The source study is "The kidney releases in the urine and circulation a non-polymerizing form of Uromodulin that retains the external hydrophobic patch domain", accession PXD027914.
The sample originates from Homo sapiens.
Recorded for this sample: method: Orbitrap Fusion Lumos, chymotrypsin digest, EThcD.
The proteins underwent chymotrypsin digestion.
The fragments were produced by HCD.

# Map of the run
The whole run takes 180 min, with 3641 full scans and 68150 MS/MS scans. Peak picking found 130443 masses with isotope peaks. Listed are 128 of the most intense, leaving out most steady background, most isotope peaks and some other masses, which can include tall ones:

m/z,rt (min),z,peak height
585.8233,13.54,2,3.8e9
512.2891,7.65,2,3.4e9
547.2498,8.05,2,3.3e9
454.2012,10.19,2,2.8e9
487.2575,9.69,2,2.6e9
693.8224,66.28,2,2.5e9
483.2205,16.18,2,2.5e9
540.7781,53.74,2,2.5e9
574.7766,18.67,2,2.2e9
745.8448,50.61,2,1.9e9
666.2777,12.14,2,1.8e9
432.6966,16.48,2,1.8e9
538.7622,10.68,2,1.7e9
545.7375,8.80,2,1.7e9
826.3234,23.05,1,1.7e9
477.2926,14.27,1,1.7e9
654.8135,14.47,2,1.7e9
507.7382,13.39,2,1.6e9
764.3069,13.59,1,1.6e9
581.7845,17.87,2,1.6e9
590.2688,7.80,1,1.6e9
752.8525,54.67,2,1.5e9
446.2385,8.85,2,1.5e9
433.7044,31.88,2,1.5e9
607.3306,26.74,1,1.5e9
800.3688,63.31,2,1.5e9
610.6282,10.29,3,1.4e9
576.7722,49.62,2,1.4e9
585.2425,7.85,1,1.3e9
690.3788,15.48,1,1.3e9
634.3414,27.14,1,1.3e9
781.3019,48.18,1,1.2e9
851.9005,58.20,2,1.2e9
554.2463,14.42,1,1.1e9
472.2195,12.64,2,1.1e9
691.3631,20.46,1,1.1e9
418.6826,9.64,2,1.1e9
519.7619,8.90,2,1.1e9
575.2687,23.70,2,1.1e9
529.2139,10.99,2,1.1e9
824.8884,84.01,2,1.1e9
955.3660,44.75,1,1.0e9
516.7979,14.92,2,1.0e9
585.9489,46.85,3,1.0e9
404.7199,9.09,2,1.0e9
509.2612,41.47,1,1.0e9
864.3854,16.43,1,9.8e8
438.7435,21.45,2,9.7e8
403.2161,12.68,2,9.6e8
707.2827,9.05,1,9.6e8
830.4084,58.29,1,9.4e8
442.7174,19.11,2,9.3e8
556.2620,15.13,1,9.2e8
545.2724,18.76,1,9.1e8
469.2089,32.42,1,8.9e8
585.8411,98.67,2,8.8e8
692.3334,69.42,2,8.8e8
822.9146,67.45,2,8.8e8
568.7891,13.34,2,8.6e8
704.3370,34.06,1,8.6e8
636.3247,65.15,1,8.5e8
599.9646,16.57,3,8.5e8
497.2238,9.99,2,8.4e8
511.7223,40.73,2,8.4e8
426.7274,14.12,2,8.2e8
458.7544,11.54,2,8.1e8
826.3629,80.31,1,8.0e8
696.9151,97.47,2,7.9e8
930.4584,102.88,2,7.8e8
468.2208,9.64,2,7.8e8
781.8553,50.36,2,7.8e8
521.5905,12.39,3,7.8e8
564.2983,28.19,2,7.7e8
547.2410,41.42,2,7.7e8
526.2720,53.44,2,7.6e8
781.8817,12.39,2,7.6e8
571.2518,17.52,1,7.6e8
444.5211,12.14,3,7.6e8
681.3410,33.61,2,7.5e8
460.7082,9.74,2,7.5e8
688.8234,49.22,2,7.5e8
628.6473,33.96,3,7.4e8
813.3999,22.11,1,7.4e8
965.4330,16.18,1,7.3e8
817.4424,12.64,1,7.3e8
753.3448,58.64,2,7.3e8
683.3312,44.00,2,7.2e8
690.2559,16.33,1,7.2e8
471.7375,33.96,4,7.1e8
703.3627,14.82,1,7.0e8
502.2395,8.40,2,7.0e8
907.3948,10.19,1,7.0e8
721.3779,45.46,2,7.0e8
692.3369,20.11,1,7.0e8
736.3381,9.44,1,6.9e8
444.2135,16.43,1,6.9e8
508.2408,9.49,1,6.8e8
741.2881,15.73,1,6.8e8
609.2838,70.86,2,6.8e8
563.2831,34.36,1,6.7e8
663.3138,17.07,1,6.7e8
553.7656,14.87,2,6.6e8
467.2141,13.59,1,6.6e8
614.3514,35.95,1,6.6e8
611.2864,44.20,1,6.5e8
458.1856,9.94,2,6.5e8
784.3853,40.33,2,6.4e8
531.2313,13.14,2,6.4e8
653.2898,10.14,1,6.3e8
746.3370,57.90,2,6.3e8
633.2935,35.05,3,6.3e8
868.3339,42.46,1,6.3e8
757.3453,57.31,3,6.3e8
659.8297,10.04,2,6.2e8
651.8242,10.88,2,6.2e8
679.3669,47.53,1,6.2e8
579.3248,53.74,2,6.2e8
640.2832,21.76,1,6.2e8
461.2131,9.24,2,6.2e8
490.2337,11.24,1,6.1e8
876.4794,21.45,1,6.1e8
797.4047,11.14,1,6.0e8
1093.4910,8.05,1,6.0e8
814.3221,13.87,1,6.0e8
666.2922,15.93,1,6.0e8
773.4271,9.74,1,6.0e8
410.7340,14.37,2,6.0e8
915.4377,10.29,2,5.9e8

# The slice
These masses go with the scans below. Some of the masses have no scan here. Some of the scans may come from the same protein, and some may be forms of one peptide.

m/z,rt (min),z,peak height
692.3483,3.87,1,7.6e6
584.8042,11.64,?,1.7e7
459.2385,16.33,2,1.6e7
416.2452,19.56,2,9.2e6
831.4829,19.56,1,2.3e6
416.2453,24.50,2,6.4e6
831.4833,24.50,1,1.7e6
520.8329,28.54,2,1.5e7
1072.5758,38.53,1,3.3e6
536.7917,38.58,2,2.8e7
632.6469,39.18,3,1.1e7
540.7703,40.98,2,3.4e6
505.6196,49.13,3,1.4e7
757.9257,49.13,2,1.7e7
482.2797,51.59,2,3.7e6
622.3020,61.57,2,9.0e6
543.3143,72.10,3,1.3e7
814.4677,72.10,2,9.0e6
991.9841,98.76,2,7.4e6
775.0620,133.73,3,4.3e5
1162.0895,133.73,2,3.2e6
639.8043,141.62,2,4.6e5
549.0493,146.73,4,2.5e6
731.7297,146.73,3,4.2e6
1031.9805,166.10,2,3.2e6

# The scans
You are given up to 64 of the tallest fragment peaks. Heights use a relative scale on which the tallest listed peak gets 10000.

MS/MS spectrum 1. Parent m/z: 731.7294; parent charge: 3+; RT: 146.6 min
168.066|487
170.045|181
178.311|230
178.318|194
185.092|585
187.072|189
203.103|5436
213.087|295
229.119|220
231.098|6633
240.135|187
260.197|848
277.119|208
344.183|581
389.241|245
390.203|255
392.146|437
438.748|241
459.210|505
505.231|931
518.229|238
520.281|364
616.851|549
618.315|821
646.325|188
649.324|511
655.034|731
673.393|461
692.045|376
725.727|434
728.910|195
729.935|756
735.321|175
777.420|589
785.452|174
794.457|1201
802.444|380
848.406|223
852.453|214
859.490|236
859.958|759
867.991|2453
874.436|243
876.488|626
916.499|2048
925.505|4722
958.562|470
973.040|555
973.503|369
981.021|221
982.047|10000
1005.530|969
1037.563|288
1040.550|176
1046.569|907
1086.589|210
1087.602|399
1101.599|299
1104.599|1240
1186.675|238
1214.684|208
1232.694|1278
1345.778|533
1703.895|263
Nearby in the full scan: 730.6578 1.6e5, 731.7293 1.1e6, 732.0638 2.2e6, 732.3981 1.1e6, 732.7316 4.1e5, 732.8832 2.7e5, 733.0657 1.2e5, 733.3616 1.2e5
Peptide: TELDFELIKVEVKEMEKL
Confidence: 99%
Peak identities: 203.103 a2; 213.087 b2-H2O; 229.119 internal LD; 231.098 b2; 260.197 y2; 277.119 internal FE; 344.183 b3; 389.241 y3; 390.203 internal FEL; 392.146 internal DFE; 438.748 y7²⁺; 459.210 b4; 505.231 internal ELDF; 518.229 internal KEME; 520.281 y4; 616.851 y10²⁺; 649.324 y5; 655.034 y16³⁺; 673.393 y11²⁺; 725.727 precursor-H2O³⁺; 729.935 y12²⁺; 735.321 b6; 777.420 y6; 785.452 y13-H2O²⁺; 794.457 y13²⁺; 848.406 b7; 867.991 y14²⁺; 876.488 y7; 916.499 y15-H2O²⁺; 925.505 y15²⁺; 973.040 y16-H2O²⁺; 982.047 y16²⁺; 1005.530 y8; 1037.563 y17-H2O²⁺; 1046.569 y17²⁺; 1086.589 y9-H2O; 1104.599 y9; 1214.684 y10-H2O; 1232.694 y10; 1345.778 y11

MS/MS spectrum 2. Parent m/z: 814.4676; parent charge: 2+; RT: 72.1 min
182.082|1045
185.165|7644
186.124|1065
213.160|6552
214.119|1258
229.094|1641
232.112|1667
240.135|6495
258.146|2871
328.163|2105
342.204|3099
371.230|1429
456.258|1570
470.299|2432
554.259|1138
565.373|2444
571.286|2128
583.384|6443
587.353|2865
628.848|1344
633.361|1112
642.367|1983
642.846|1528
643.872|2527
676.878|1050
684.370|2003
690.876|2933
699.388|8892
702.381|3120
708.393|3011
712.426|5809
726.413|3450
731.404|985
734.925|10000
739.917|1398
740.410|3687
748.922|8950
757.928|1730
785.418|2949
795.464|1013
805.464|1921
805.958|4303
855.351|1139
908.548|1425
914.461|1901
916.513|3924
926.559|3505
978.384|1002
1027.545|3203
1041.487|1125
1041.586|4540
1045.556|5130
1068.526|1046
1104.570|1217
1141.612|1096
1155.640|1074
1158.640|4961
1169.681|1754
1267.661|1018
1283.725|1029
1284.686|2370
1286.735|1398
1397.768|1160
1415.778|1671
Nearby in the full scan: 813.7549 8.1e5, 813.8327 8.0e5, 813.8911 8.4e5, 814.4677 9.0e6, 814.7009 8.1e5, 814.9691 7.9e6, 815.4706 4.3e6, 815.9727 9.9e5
Peptide: LVEKLETLDKNNVL
Confidence: 99%
Peak identities: 185.165 a2; 186.124 internal NV-CO; 213.160 b2; 214.119 internal NV; 229.094 internal NN; 240.135 internal EK-H2O; 258.146 internal EK; 328.163 internal NNV; 342.204 b3; 371.230 internal EKL; 456.258 internal KNNV; 470.299 b4; 565.373 b5-H2O; 583.384 b5; 587.353 y5; 633.361 b11-H2O²⁺; 642.367 b11²⁺; 643.872 y11²⁺; 684.370 y6-H2O; 690.876 b12-NH3²⁺; 699.388 b12²⁺; 702.381 y6; 708.393 y12²⁺; 712.426 b6; 739.917 b13-H2O²⁺; 740.410 b13-NH3²⁺; 748.922 b13²⁺; 757.928 y13²⁺; 795.464 b7-H2O; 805.464 precursor-H2O²⁺; 805.958 precursor-NH3²⁺; 908.548 b8-H2O; 916.513 y8; 926.559 b8; 1027.545 y9-H2O; 1041.586 b9; 1045.556 y9; 1141.612 y10-NH3; 1158.640 y10; 1169.681 b10; 1283.725 b11; 1286.735 y11; 1397.768 b12; 1415.778 y12

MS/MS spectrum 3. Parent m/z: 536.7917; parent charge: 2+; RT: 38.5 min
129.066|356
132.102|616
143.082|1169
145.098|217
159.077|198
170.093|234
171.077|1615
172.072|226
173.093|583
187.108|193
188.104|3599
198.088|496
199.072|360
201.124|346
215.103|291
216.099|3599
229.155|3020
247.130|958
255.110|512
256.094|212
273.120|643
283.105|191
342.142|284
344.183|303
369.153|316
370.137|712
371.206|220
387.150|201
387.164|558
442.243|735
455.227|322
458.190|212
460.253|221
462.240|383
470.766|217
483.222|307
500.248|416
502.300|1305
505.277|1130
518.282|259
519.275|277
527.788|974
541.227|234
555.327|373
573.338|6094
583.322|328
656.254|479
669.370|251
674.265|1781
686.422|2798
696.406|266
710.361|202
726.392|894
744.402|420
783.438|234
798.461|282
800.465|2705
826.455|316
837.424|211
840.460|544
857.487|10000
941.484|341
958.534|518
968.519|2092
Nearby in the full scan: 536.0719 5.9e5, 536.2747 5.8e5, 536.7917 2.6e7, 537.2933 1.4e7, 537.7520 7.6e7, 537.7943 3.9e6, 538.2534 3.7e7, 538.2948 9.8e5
Peptide: NTGNIARVN[+0.9840]L
Confidence: 99%
Peak identities: 132.102 y1; 159.077 internal TG; 172.072 internal GN; 187.108 internal VN[+0.9840]-CO; 188.104 a2; 198.088 b2-H2O; 199.072 b2-NH3; 215.103 internal VN[+0.9840]; 216.099 b2; 247.130 y2; 255.110 b3-H2O; 256.094 b3-NH3; 273.120 b3; 369.153 b4-H2O; 370.137 b4-NH3; 371.206 internal RVN[+0.9840]; 387.164 b4; 442.243 internal ARVN[+0.9840]; 462.240 b9-H2O²⁺; 470.766 y9-H2O²⁺; 483.222 b5-NH3; 500.248 b5; 502.300 y4; 527.788 precursor-H2O²⁺; 573.338 y5; 686.422 y6; 710.361 b7-NH3; 783.438 y7-NH3; 798.461 a8; 800.465 y7; 826.455 b8; 840.460 y8-NH3; 857.487 y8; 941.484 b9; 958.534 y9

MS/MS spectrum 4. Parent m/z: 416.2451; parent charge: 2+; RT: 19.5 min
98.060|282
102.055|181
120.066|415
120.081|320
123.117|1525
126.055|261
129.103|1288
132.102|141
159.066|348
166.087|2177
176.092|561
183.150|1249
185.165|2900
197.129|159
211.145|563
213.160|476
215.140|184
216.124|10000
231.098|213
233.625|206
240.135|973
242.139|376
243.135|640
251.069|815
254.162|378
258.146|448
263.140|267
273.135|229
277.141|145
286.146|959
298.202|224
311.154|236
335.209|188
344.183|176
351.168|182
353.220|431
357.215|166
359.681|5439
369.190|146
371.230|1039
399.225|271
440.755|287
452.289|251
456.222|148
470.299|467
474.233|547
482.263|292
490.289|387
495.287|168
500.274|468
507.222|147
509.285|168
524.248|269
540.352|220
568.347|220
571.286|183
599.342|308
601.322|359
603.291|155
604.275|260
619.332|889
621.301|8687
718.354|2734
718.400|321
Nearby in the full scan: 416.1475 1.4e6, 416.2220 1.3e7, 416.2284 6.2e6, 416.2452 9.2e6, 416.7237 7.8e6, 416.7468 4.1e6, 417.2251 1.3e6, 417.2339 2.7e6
Against scan 2, this peptide measures about 796.44 Da lighter. Recurring here: that scan's b2 and b4. Shifted by that mass: scan 2's y8 to 120.066 (y1 here), y11 to 490.289 (y4 here), y12 to 619.332 (y5 here).
Peptide: LVEKLET
Confidence: 90%
Peak identities: 102.055 y1-H2O; 120.066 y1; 185.165 a2; 213.160 b2; 231.098 y2-H2O; 344.183 y3-H2O; 452.289 b4-H2O; 470.299 b4; 490.289 y4; 601.322 y5-H2O; 619.332 y5; 718.400 y6

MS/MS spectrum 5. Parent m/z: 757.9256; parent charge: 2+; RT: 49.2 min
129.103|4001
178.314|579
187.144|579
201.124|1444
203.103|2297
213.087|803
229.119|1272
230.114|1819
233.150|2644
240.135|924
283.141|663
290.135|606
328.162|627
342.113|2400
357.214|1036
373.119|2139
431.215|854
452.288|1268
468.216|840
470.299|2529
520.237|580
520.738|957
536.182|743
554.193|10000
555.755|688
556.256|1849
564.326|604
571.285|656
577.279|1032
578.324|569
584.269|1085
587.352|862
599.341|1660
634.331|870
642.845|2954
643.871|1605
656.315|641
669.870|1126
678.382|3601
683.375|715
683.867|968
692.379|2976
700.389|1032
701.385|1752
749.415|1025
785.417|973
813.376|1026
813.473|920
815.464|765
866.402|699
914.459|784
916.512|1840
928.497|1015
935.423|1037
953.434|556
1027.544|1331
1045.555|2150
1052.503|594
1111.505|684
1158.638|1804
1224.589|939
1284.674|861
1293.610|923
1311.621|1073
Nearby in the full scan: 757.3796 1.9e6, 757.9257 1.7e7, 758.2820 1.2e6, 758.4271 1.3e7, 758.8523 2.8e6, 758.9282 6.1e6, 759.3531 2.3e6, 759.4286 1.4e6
Compared with scan 2, the neutral mass is about 113.08 Da lighter. Shared peaks include that scan's y5, y8, y9, y10 and y11²⁺. Shifted by that mass: that scan's b3 to 229.119 (b2 here), b4 to 357.214 (b3 here), b5 to 470.299 (b4 here), b6 to 599.341 (b5 here), b8 to 813.473 (b7 here).
Peptide: VEKLETLDKNNVL
Confidence: 99%
Peak identities: 201.124 a2; 229.119 b2; 328.162 internal NNV; 357.214 b3; 452.288 b4-H2O; 470.299 b4; 587.352 y5; 599.341 b5; 634.331 b11-NH3²⁺; 642.845 b11²⁺; 643.871 y11²⁺; 683.867 b12-NH3²⁺; 692.379 b12²⁺; 700.389 b6; 749.415 precursor-NH3²⁺; 813.473 b7; 815.464 y7; 916.512 y8; 928.497 b8; 1027.544 y9-H2O; 1045.555 y9; 1158.638 y10; 1284.674 b11

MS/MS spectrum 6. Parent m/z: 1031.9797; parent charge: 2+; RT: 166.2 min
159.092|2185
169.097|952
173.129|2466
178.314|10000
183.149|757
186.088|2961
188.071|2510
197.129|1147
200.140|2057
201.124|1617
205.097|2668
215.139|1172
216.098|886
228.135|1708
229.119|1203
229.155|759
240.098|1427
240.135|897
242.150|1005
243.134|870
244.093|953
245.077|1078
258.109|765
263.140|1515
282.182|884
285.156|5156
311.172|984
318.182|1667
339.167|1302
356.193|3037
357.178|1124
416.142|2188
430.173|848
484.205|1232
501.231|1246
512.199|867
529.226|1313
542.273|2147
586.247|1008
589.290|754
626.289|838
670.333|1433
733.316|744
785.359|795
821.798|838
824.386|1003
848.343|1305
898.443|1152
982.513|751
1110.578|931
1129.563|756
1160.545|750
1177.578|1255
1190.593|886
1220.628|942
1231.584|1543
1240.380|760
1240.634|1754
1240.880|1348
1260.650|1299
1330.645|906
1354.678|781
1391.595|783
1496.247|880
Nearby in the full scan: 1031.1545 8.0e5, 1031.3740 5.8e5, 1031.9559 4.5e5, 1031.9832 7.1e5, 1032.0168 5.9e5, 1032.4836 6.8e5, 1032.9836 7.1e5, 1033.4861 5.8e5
Peptide: ANVAWQDIDFAVDENGLW
Confidence: 99%
Peak identities: 159.092 W immonium; 186.088 b2; 205.097 y1; 285.156 b3; 318.182 y2; 339.167 b4-NH3; 356.193 b4; 357.178 internal QDI; 416.142 internal DENG; 430.173 internal WQD; 542.273 b5; 670.333 b6; 733.316 y6; 785.359 b7; 898.443 b8; 1160.545 b10; 1231.584 b11; 1330.645 b12

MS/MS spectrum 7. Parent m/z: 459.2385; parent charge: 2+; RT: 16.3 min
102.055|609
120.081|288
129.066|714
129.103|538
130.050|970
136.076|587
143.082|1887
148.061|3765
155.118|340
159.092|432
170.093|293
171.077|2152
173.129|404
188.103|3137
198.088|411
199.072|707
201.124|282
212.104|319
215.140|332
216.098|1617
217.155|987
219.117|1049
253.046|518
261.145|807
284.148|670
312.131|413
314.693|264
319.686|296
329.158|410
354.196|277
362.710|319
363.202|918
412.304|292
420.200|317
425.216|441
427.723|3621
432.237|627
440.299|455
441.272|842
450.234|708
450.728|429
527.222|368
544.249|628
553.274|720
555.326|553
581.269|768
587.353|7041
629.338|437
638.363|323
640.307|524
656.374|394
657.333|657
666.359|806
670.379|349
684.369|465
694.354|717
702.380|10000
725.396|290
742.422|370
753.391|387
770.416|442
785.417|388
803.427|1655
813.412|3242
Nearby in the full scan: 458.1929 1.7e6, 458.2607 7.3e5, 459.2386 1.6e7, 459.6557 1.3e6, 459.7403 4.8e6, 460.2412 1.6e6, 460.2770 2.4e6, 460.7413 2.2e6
Peptide: NTDGRLLE
Confidence: 99%
Peak identities: 102.055 E immonium; 130.050 y1-H2O; 148.061 y1; 188.103 a2; 198.088 b2-H2O; 199.072 b2-NH3; 216.098 b2; 261.145 y2; 329.158 internal DGR; 440.299 internal GRLL; 450.234 precursor-H2O²⁺; 450.728 precursor-NH3²⁺; 527.222 b5-NH3; 544.249 b5; 587.353 y5; 629.338 a6; 640.307 b6-NH3; 657.333 b6; 684.369 y6-H2O; 702.380 y6; 742.422 a7; 753.391 b7-NH3; 770.416 b7; 785.417 y7-H2O; 803.427 y7

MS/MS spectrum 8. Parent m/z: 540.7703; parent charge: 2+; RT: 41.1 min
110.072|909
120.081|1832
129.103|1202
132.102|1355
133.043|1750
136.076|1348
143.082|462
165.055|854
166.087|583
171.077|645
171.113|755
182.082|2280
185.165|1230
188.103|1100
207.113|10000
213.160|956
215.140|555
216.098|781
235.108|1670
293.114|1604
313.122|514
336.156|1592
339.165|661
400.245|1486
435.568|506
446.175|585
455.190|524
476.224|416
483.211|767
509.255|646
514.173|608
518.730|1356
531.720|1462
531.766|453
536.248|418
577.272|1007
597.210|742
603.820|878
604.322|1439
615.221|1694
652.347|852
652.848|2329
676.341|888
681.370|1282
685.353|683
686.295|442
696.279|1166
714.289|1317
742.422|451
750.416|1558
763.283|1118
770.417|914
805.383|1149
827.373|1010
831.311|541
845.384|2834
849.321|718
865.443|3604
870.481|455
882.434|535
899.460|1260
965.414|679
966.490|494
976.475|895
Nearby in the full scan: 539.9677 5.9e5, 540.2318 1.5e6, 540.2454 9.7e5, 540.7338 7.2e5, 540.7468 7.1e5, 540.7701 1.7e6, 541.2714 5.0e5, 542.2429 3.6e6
Compared with scan 7, the neutral mass is about 163.06 Da heavier. Recurring here: scan 7's b2 and b7. Shifted by that mass: that scan's y5 to 750.416 (y6 here), y6 to 865.443 (y7 here), y7 to 966.490 (y8 here).
Peptide: NTDGRLLEY
Confidence: 95%
Peak identities: 136.076 Y immonium; 182.082 y1; 188.103 a2; 216.098 b2; 293.114 y2-H2O; 531.766 precursor-H2O²⁺; 742.422 a7; 750.416 y6; 770.417 b7; 865.443 y7; 882.434 b8-NH3; 899.460 b8; 966.490 y8

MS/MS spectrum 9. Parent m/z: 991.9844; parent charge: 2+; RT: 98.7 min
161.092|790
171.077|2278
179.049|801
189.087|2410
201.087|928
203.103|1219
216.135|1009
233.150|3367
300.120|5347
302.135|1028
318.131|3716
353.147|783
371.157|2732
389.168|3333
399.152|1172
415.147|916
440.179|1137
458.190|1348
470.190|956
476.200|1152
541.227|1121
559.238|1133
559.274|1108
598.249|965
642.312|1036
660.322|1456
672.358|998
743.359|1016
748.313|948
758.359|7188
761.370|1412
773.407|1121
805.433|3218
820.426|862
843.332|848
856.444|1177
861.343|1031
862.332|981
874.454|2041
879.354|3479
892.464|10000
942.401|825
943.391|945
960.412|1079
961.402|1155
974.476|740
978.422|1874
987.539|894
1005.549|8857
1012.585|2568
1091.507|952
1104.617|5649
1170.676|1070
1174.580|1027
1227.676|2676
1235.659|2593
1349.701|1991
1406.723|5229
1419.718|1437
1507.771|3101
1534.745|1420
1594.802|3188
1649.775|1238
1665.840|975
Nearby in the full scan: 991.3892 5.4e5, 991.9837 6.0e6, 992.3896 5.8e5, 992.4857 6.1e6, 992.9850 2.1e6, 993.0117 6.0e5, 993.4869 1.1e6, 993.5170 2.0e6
Peptide: STEASTGNMVISKLN[+0.9840]DTTL
Confidence: 99%
Peak identities: 161.092 a2; 171.077 b2-H2O; 189.087 b2; 201.087 internal EA; 203.103 internal TT; 216.135 internal SK; 233.150 y2; 300.120 b3-H2O; 302.135 internal TEA; 318.131 b3; 371.157 b4-H2O; 389.168 b4; 458.190 b5-H2O; 476.200 b5; 559.238 b6-H2O; 748.313 b8; 805.433 y7; 861.343 b9-H2O; 862.332 b9-NH3; 874.454 y8-H2O; 879.354 b9; 892.464 y8; 960.412 b10-H2O; 961.402 b10-NH3; 978.422 b10; 987.539 y9-H2O; 1005.549 y9; 1091.507 b11; 1104.617 y10; 1235.659 y11; 1349.701 y12; 1406.723 y13; 1419.718 b14; 1507.771 y14; 1534.745 b15; 1594.802 y15; 1649.775 b16; 1665.840 y16

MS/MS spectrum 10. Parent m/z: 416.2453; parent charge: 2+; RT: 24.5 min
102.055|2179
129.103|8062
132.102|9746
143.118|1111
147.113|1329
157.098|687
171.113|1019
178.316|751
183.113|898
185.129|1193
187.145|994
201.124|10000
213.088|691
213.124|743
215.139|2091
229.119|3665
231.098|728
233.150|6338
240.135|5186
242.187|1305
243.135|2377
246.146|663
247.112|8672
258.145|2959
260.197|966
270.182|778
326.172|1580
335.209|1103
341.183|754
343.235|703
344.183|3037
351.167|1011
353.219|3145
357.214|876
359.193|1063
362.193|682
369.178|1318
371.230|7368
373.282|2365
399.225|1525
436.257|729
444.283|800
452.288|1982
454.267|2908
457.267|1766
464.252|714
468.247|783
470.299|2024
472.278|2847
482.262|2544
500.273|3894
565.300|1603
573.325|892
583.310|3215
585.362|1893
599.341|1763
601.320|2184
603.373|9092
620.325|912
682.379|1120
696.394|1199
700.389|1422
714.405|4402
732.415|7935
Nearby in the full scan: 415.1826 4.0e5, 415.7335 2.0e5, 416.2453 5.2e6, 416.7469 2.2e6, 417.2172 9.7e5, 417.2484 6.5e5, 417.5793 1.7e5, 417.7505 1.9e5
Compared with scan 5, this peptide measures about 683.36 Da lighter. The peaks in common include scan 5's b2, b3, b4, b5 and b6. Shifted by that mass: that scan's y7 to 132.102 (y1 here), y8 to 233.150 (y2 here), y9 to 362.193 (y3 here).
Peptide: VEKLETL
Confidence: 95%
Peak identities: 102.055 E immonium; 132.102 y1; 201.124 a2; 213.088 internal ET-H2O; 215.139 y2-H2O; 229.119 b2; 231.098 internal ET; 233.150 y2; 240.135 internal EK-H2O; 242.187 internal KL; 243.135 internal LE; 258.145 internal EK; 344.183 y3-H2O; 353.219 internal EKL-H2O; 357.214 b3; 362.193 y3; 371.230 internal EKL; 452.288 b4-H2O; 457.267 y4-H2O; 470.299 b4; 472.278 internal KLET; 500.273 internal EKLE; 585.362 y5-H2O; 599.341 b5; 603.373 y5; 682.379 b6-H2O; 700.389 b6; 714.405 y6-H2O; 732.415 y6

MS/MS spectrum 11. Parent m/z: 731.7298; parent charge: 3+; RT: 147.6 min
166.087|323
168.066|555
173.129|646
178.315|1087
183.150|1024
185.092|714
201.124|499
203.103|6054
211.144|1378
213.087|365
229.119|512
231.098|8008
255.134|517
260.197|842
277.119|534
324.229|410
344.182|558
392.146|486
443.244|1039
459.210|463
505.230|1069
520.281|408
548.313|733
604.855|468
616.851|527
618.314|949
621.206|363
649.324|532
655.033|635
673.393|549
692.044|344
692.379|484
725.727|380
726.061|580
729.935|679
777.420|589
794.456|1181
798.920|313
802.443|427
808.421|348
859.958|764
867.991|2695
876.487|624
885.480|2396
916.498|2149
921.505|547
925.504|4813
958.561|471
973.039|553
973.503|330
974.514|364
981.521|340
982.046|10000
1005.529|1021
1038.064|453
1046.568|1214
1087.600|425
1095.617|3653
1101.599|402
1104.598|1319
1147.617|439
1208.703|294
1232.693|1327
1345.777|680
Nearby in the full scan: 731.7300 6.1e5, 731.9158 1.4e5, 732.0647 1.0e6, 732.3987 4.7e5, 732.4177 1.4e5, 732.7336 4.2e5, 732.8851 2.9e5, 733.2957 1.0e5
Same precursor as scan 1. Shared peaks include scan 1's y11²⁺, y12²⁺, y13²⁺, y14²⁺, y15²⁺, y16²⁺, y16³⁺ and y17²⁺.
Peptide: TELDFELIKVEVKEMEKL
Confidence: 99%
Peak identities: 201.124 internal LD-CO; 203.103 a2; 213.087 b2-H2O; 229.119 internal LD; 231.098 b2; 260.197 y2; 277.119 internal FE; 344.182 b3; 392.146 internal DFE; 459.210 b4; 505.230 internal ELDF; 520.281 y4; 616.851 y10²⁺; 649.324 y5; 655.033 y16³⁺; 673.393 y11²⁺; 725.727 precursor-H2O³⁺; 726.061 precursor-NH3³⁺; 729.935 y12²⁺; 777.420 y6; 794.456 y13²⁺; 867.991 y14²⁺; 876.487 y7; 916.498 y15-H2O²⁺; 925.504 y15²⁺; 973.039 y16-H2O²⁺; 982.046 y16²⁺; 1005.529 y8; 1038.064 y17-NH3²⁺; 1046.568 y17²⁺; 1104.598 y9; 1232.693 y10; 1345.777 y11

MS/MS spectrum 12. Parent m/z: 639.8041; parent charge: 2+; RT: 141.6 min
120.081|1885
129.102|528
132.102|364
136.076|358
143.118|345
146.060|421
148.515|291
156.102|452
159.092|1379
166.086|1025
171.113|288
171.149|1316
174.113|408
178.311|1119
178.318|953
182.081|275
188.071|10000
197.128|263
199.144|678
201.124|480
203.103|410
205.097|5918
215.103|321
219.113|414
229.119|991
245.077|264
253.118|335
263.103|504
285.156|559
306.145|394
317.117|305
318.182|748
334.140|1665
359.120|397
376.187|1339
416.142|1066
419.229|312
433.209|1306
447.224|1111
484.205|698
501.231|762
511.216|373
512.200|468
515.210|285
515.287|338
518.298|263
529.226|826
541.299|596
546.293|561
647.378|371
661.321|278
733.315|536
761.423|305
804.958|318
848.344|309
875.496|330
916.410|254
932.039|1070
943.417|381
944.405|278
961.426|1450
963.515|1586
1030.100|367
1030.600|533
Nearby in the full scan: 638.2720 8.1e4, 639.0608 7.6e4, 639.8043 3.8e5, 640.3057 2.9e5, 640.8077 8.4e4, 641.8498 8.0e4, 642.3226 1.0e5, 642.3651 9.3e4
Relative to scan 6, the neutral mass is about 784.35 Da lighter. The peaks in common include scan 6's y1, y2 and y6. Shifted by that mass: scan 6's b10 to 376.187 (b3 here), b11 to 447.224 (b4 here), b12 to 546.293 (b5 here).
Peptide: IDFAVDENGLW
Confidence: 99%
Peak identities: 120.081 F immonium; 159.092 W immonium; 201.124 a2; 205.097 y1; 229.119 b2; 285.156 internal NGL; 318.182 y2; 334.140 internal DFA; 359.120 internal DEN; 376.187 b3; 416.142 internal DENG; 419.229 a4; 433.209 internal DFAV; 447.224 b4; 518.298 a5; 546.293 b5; 661.321 b6; 733.315 y6; 943.417 b9-H2O; 944.405 b9-NH3; 961.426 b9

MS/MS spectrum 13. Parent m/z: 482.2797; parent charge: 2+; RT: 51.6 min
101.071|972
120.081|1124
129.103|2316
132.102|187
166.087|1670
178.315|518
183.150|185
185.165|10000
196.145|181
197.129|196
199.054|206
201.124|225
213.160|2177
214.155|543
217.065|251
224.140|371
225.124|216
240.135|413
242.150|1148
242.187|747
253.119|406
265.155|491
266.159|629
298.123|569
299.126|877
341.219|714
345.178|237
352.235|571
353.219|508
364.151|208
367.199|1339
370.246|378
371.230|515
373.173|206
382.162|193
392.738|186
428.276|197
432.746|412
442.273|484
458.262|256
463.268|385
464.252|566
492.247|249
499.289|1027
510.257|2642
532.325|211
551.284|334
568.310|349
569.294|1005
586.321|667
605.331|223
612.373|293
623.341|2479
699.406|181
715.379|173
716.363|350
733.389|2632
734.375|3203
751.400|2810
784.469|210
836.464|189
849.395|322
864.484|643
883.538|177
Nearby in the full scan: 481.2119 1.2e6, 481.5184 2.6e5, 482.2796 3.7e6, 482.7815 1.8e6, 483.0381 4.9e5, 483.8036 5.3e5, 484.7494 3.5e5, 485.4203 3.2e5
Peptide: VIQLKESF
Confidence: 99%
Peak identities: 101.071 Q immonium; 120.081 F immonium; 166.087 y1; 185.165 a2; 213.160 b2; 214.155 internal IQ-CO; 242.150 internal IQ; 242.187 internal LK; 253.119 y2; 341.219 b3; 345.178 internal KES; 353.219 internal LKE-H2O; 364.151 y3-H2O; 367.199 y6-H2O²⁺; 370.246 internal QLK; 371.230 internal LKE; 382.162 y3; 432.746 y7²⁺; 458.262 internal LKES; 492.247 y4-H2O; 499.289 internal QLKE; 510.257 y4; 605.331 y5-H2O; 623.341 y5; 733.389 y6-H2O; 734.375 y6-NH3; 751.400 y6; 864.484 y7

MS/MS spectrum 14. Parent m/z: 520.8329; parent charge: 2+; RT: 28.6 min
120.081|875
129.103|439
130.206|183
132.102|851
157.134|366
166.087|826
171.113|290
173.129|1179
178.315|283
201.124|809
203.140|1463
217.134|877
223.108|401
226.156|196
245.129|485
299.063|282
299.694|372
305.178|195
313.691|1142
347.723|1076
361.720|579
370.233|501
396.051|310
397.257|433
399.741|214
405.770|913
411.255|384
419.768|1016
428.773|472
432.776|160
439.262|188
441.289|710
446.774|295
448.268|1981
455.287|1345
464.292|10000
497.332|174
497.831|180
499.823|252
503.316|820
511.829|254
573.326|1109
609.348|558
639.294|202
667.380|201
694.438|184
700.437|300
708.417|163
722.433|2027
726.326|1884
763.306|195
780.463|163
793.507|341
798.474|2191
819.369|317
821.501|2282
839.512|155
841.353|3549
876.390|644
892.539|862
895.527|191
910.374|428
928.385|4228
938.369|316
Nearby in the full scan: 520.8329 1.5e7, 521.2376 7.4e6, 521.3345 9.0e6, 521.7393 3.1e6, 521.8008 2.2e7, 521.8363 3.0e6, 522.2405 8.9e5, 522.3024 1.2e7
Peptide: AIRREIVAL
Confidence: 98%
Peak identities: 132.102 y1; 157.134 a2; 203.140 y2; 305.178 b5-NH3²⁺; 313.691 b5²⁺; 361.720 b6-NH3²⁺; 370.233 b6²⁺; 411.255 b7-NH3²⁺; 419.768 b7²⁺; 428.773 y7²⁺; 446.774 b8-NH3²⁺; 455.287 b8²⁺; 497.332 b4; 511.829 precursor-H2O²⁺; 609.348 b5-NH3; 700.437 y6; 722.433 b6-NH3; 821.501 b7-NH3; 839.512 y7-NH3; 892.539 b8-NH3

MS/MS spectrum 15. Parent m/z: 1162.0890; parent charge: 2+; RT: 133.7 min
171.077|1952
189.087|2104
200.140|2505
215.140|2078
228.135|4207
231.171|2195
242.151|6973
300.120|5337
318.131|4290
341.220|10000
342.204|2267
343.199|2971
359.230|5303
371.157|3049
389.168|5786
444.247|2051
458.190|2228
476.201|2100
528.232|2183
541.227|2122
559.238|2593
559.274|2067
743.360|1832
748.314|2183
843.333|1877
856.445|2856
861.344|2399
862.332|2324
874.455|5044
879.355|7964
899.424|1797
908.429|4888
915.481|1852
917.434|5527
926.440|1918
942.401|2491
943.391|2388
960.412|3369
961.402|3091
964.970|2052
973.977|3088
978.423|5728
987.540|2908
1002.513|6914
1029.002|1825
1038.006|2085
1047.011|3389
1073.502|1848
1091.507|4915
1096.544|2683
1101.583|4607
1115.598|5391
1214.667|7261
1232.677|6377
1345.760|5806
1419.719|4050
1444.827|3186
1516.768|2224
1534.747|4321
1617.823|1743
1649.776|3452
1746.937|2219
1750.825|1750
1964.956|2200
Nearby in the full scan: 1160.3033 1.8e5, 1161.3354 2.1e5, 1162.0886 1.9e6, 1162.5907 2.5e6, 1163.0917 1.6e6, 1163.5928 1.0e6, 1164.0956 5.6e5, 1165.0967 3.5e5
Against scan 9, the neutral mass is about 340.21 Da heavier. Recurring here: that scan's b5, b8, b9, b10, b11, b14, b15 and b16. Shifted by that mass: that scan's y8 to 1232.677 (y11 here), y9 to 1345.760 (y12 here), y10 to 1444.827 (y13 here), y13 to 1746.937 (y16 here).
Peptide: STEASTGNMVISKLN[+0.9840]DTTLQVL
Confidence: 98%
Peak identities: 171.077 b2-H2O; 189.087 b2; 200.140 internal QV-CO; 215.140 internal TL; 228.135 internal QV; 231.171 y2; 242.151 internal LQ; 300.120 b3-H2O; 318.131 b3; 341.220 y3-H2O; 342.204 y3-NH3; 343.199 internal TLQ; 359.230 y3; 371.157 b4-H2O; 389.168 b4; 444.247 internal SKLN[+0.9840]; 458.190 b5-H2O; 476.201 b5; 559.238 b6-H2O; 748.314 b8; 861.344 b9-H2O; 862.332 b9-NH3; 879.355 b9; 917.434 b18-H2O²⁺; 926.440 b18²⁺; 960.412 b10-H2O; 961.402 b10-NH3; 973.977 b19-H2O²⁺; 978.423 b10; 1038.006 b20-H2O²⁺; 1047.011 b20²⁺; 1073.502 b11-H2O; 1091.507 b11; 1096.544 b21²⁺; 1214.667 y11-H2O; 1232.677 y11; 1345.760 y12; 1419.719 b14; 1444.827 y13; 1534.747 b15; 1649.776 b16; 1746.937 y16; 1750.825 b17; 1964.956 b19

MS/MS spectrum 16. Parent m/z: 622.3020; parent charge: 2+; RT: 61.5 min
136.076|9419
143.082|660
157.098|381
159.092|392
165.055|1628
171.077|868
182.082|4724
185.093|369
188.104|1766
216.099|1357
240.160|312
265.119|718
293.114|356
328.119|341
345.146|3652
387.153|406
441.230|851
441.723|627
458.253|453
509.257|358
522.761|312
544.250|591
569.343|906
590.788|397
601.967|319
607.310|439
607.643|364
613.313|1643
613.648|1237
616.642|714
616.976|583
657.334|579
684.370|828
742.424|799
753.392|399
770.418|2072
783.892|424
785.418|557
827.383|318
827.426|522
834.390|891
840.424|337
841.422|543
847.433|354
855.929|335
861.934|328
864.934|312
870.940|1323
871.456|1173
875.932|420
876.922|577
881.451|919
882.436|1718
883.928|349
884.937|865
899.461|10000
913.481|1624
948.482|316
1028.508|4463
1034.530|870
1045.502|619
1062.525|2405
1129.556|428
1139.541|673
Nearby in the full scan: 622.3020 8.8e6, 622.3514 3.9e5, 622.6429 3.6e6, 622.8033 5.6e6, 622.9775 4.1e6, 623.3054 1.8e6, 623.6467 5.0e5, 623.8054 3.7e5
Against scan 8, the neutral mass is about 163.06 Da heavier. Shared peaks include that scan's b2, b7, b8 and y1. Moved by the same mass: scan 8's y6 to 913.481 (y7 here), y7 to 1028.508 (y8 here), y8 to 1129.556 (y9 here).
Peptide: NTDGRLLEYY
Confidence: 99%
Peak identities: 136.076 Y immonium; 182.082 y1; 188.104 a2; 216.099 b2; 265.119 internal EY-CO; 293.114 internal EY; 345.146 y2; 441.230 b8-H2O²⁺; 441.723 b8-NH3²⁺; 522.761 b9-H2O²⁺; 544.250 b5; 657.334 b6; 742.424 a7; 753.392 b7-NH3; 770.418 b7; 881.451 b8-H2O; 882.436 b8-NH3; 899.461 b8; 913.481 y7; 1028.508 y8; 1034.530 a9; 1045.502 b9-NH3; 1062.525 b9; 1129.556 y9

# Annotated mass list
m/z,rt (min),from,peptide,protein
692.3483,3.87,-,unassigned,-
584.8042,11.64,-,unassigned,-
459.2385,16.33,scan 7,NTDGRLLE,OLFM4
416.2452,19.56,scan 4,LVEKLET,OLFM4
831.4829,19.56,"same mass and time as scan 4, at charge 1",LVEKLET,OLFM4
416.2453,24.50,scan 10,VEKLETL,OLFM4
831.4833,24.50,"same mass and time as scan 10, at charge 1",VEKLETL,OLFM4
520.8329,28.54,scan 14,AIRREIVAL,OLFM4
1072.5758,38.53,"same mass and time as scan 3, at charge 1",NTGNIARVN[+0.9840]L,OLFM4
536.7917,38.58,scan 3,NTGNIARVN[+0.9840]L,OLFM4
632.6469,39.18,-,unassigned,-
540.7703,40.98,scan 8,NTDGRLLEY,OLFM4
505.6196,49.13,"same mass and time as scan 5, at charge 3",VEKLETLDKNNVL,OLFM4
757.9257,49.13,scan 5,VEKLETLDKNNVL,OLFM4
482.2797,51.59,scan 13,VIQLKESF,OLFM4
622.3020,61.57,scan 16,NTDGRLLEYY,OLFM4
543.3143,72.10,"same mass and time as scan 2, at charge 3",LVEKLETLDKNNVL,OLFM4
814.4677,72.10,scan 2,LVEKLETLDKNNVL,OLFM4
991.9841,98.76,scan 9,STEASTGNMVISKLN[+0.9840]DTTL,OLFM4
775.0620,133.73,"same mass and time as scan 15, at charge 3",STEASTGNMVISKLN[+0.9840]DTTLQVL,OLFM4
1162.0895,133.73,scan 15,STEASTGNMVISKLN[+0.9840]DTTLQVL,OLFM4
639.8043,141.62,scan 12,IDFAVDENGLW,OLFM4
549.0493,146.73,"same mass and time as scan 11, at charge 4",TELDFELIKVEVKEMEKL,OLFM4
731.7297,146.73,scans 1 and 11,TELDFELIKVEVKEMEKL,OLFM4
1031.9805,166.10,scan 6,ANVAWQDIDFAVDENGLW,OLFM4

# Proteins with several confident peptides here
- Scans 1, 2, 3, 4, 5, 6, 7, 8, 9, 10, 11, 12, 13, 14, 15 and 16: 15 peptides of Olfactomedin-4 (OLFM4, Q6UX06). These scans cover residues 152-177, 197-219, 294-303, 344-353, 376-393 and 397-418 of its 510 residues.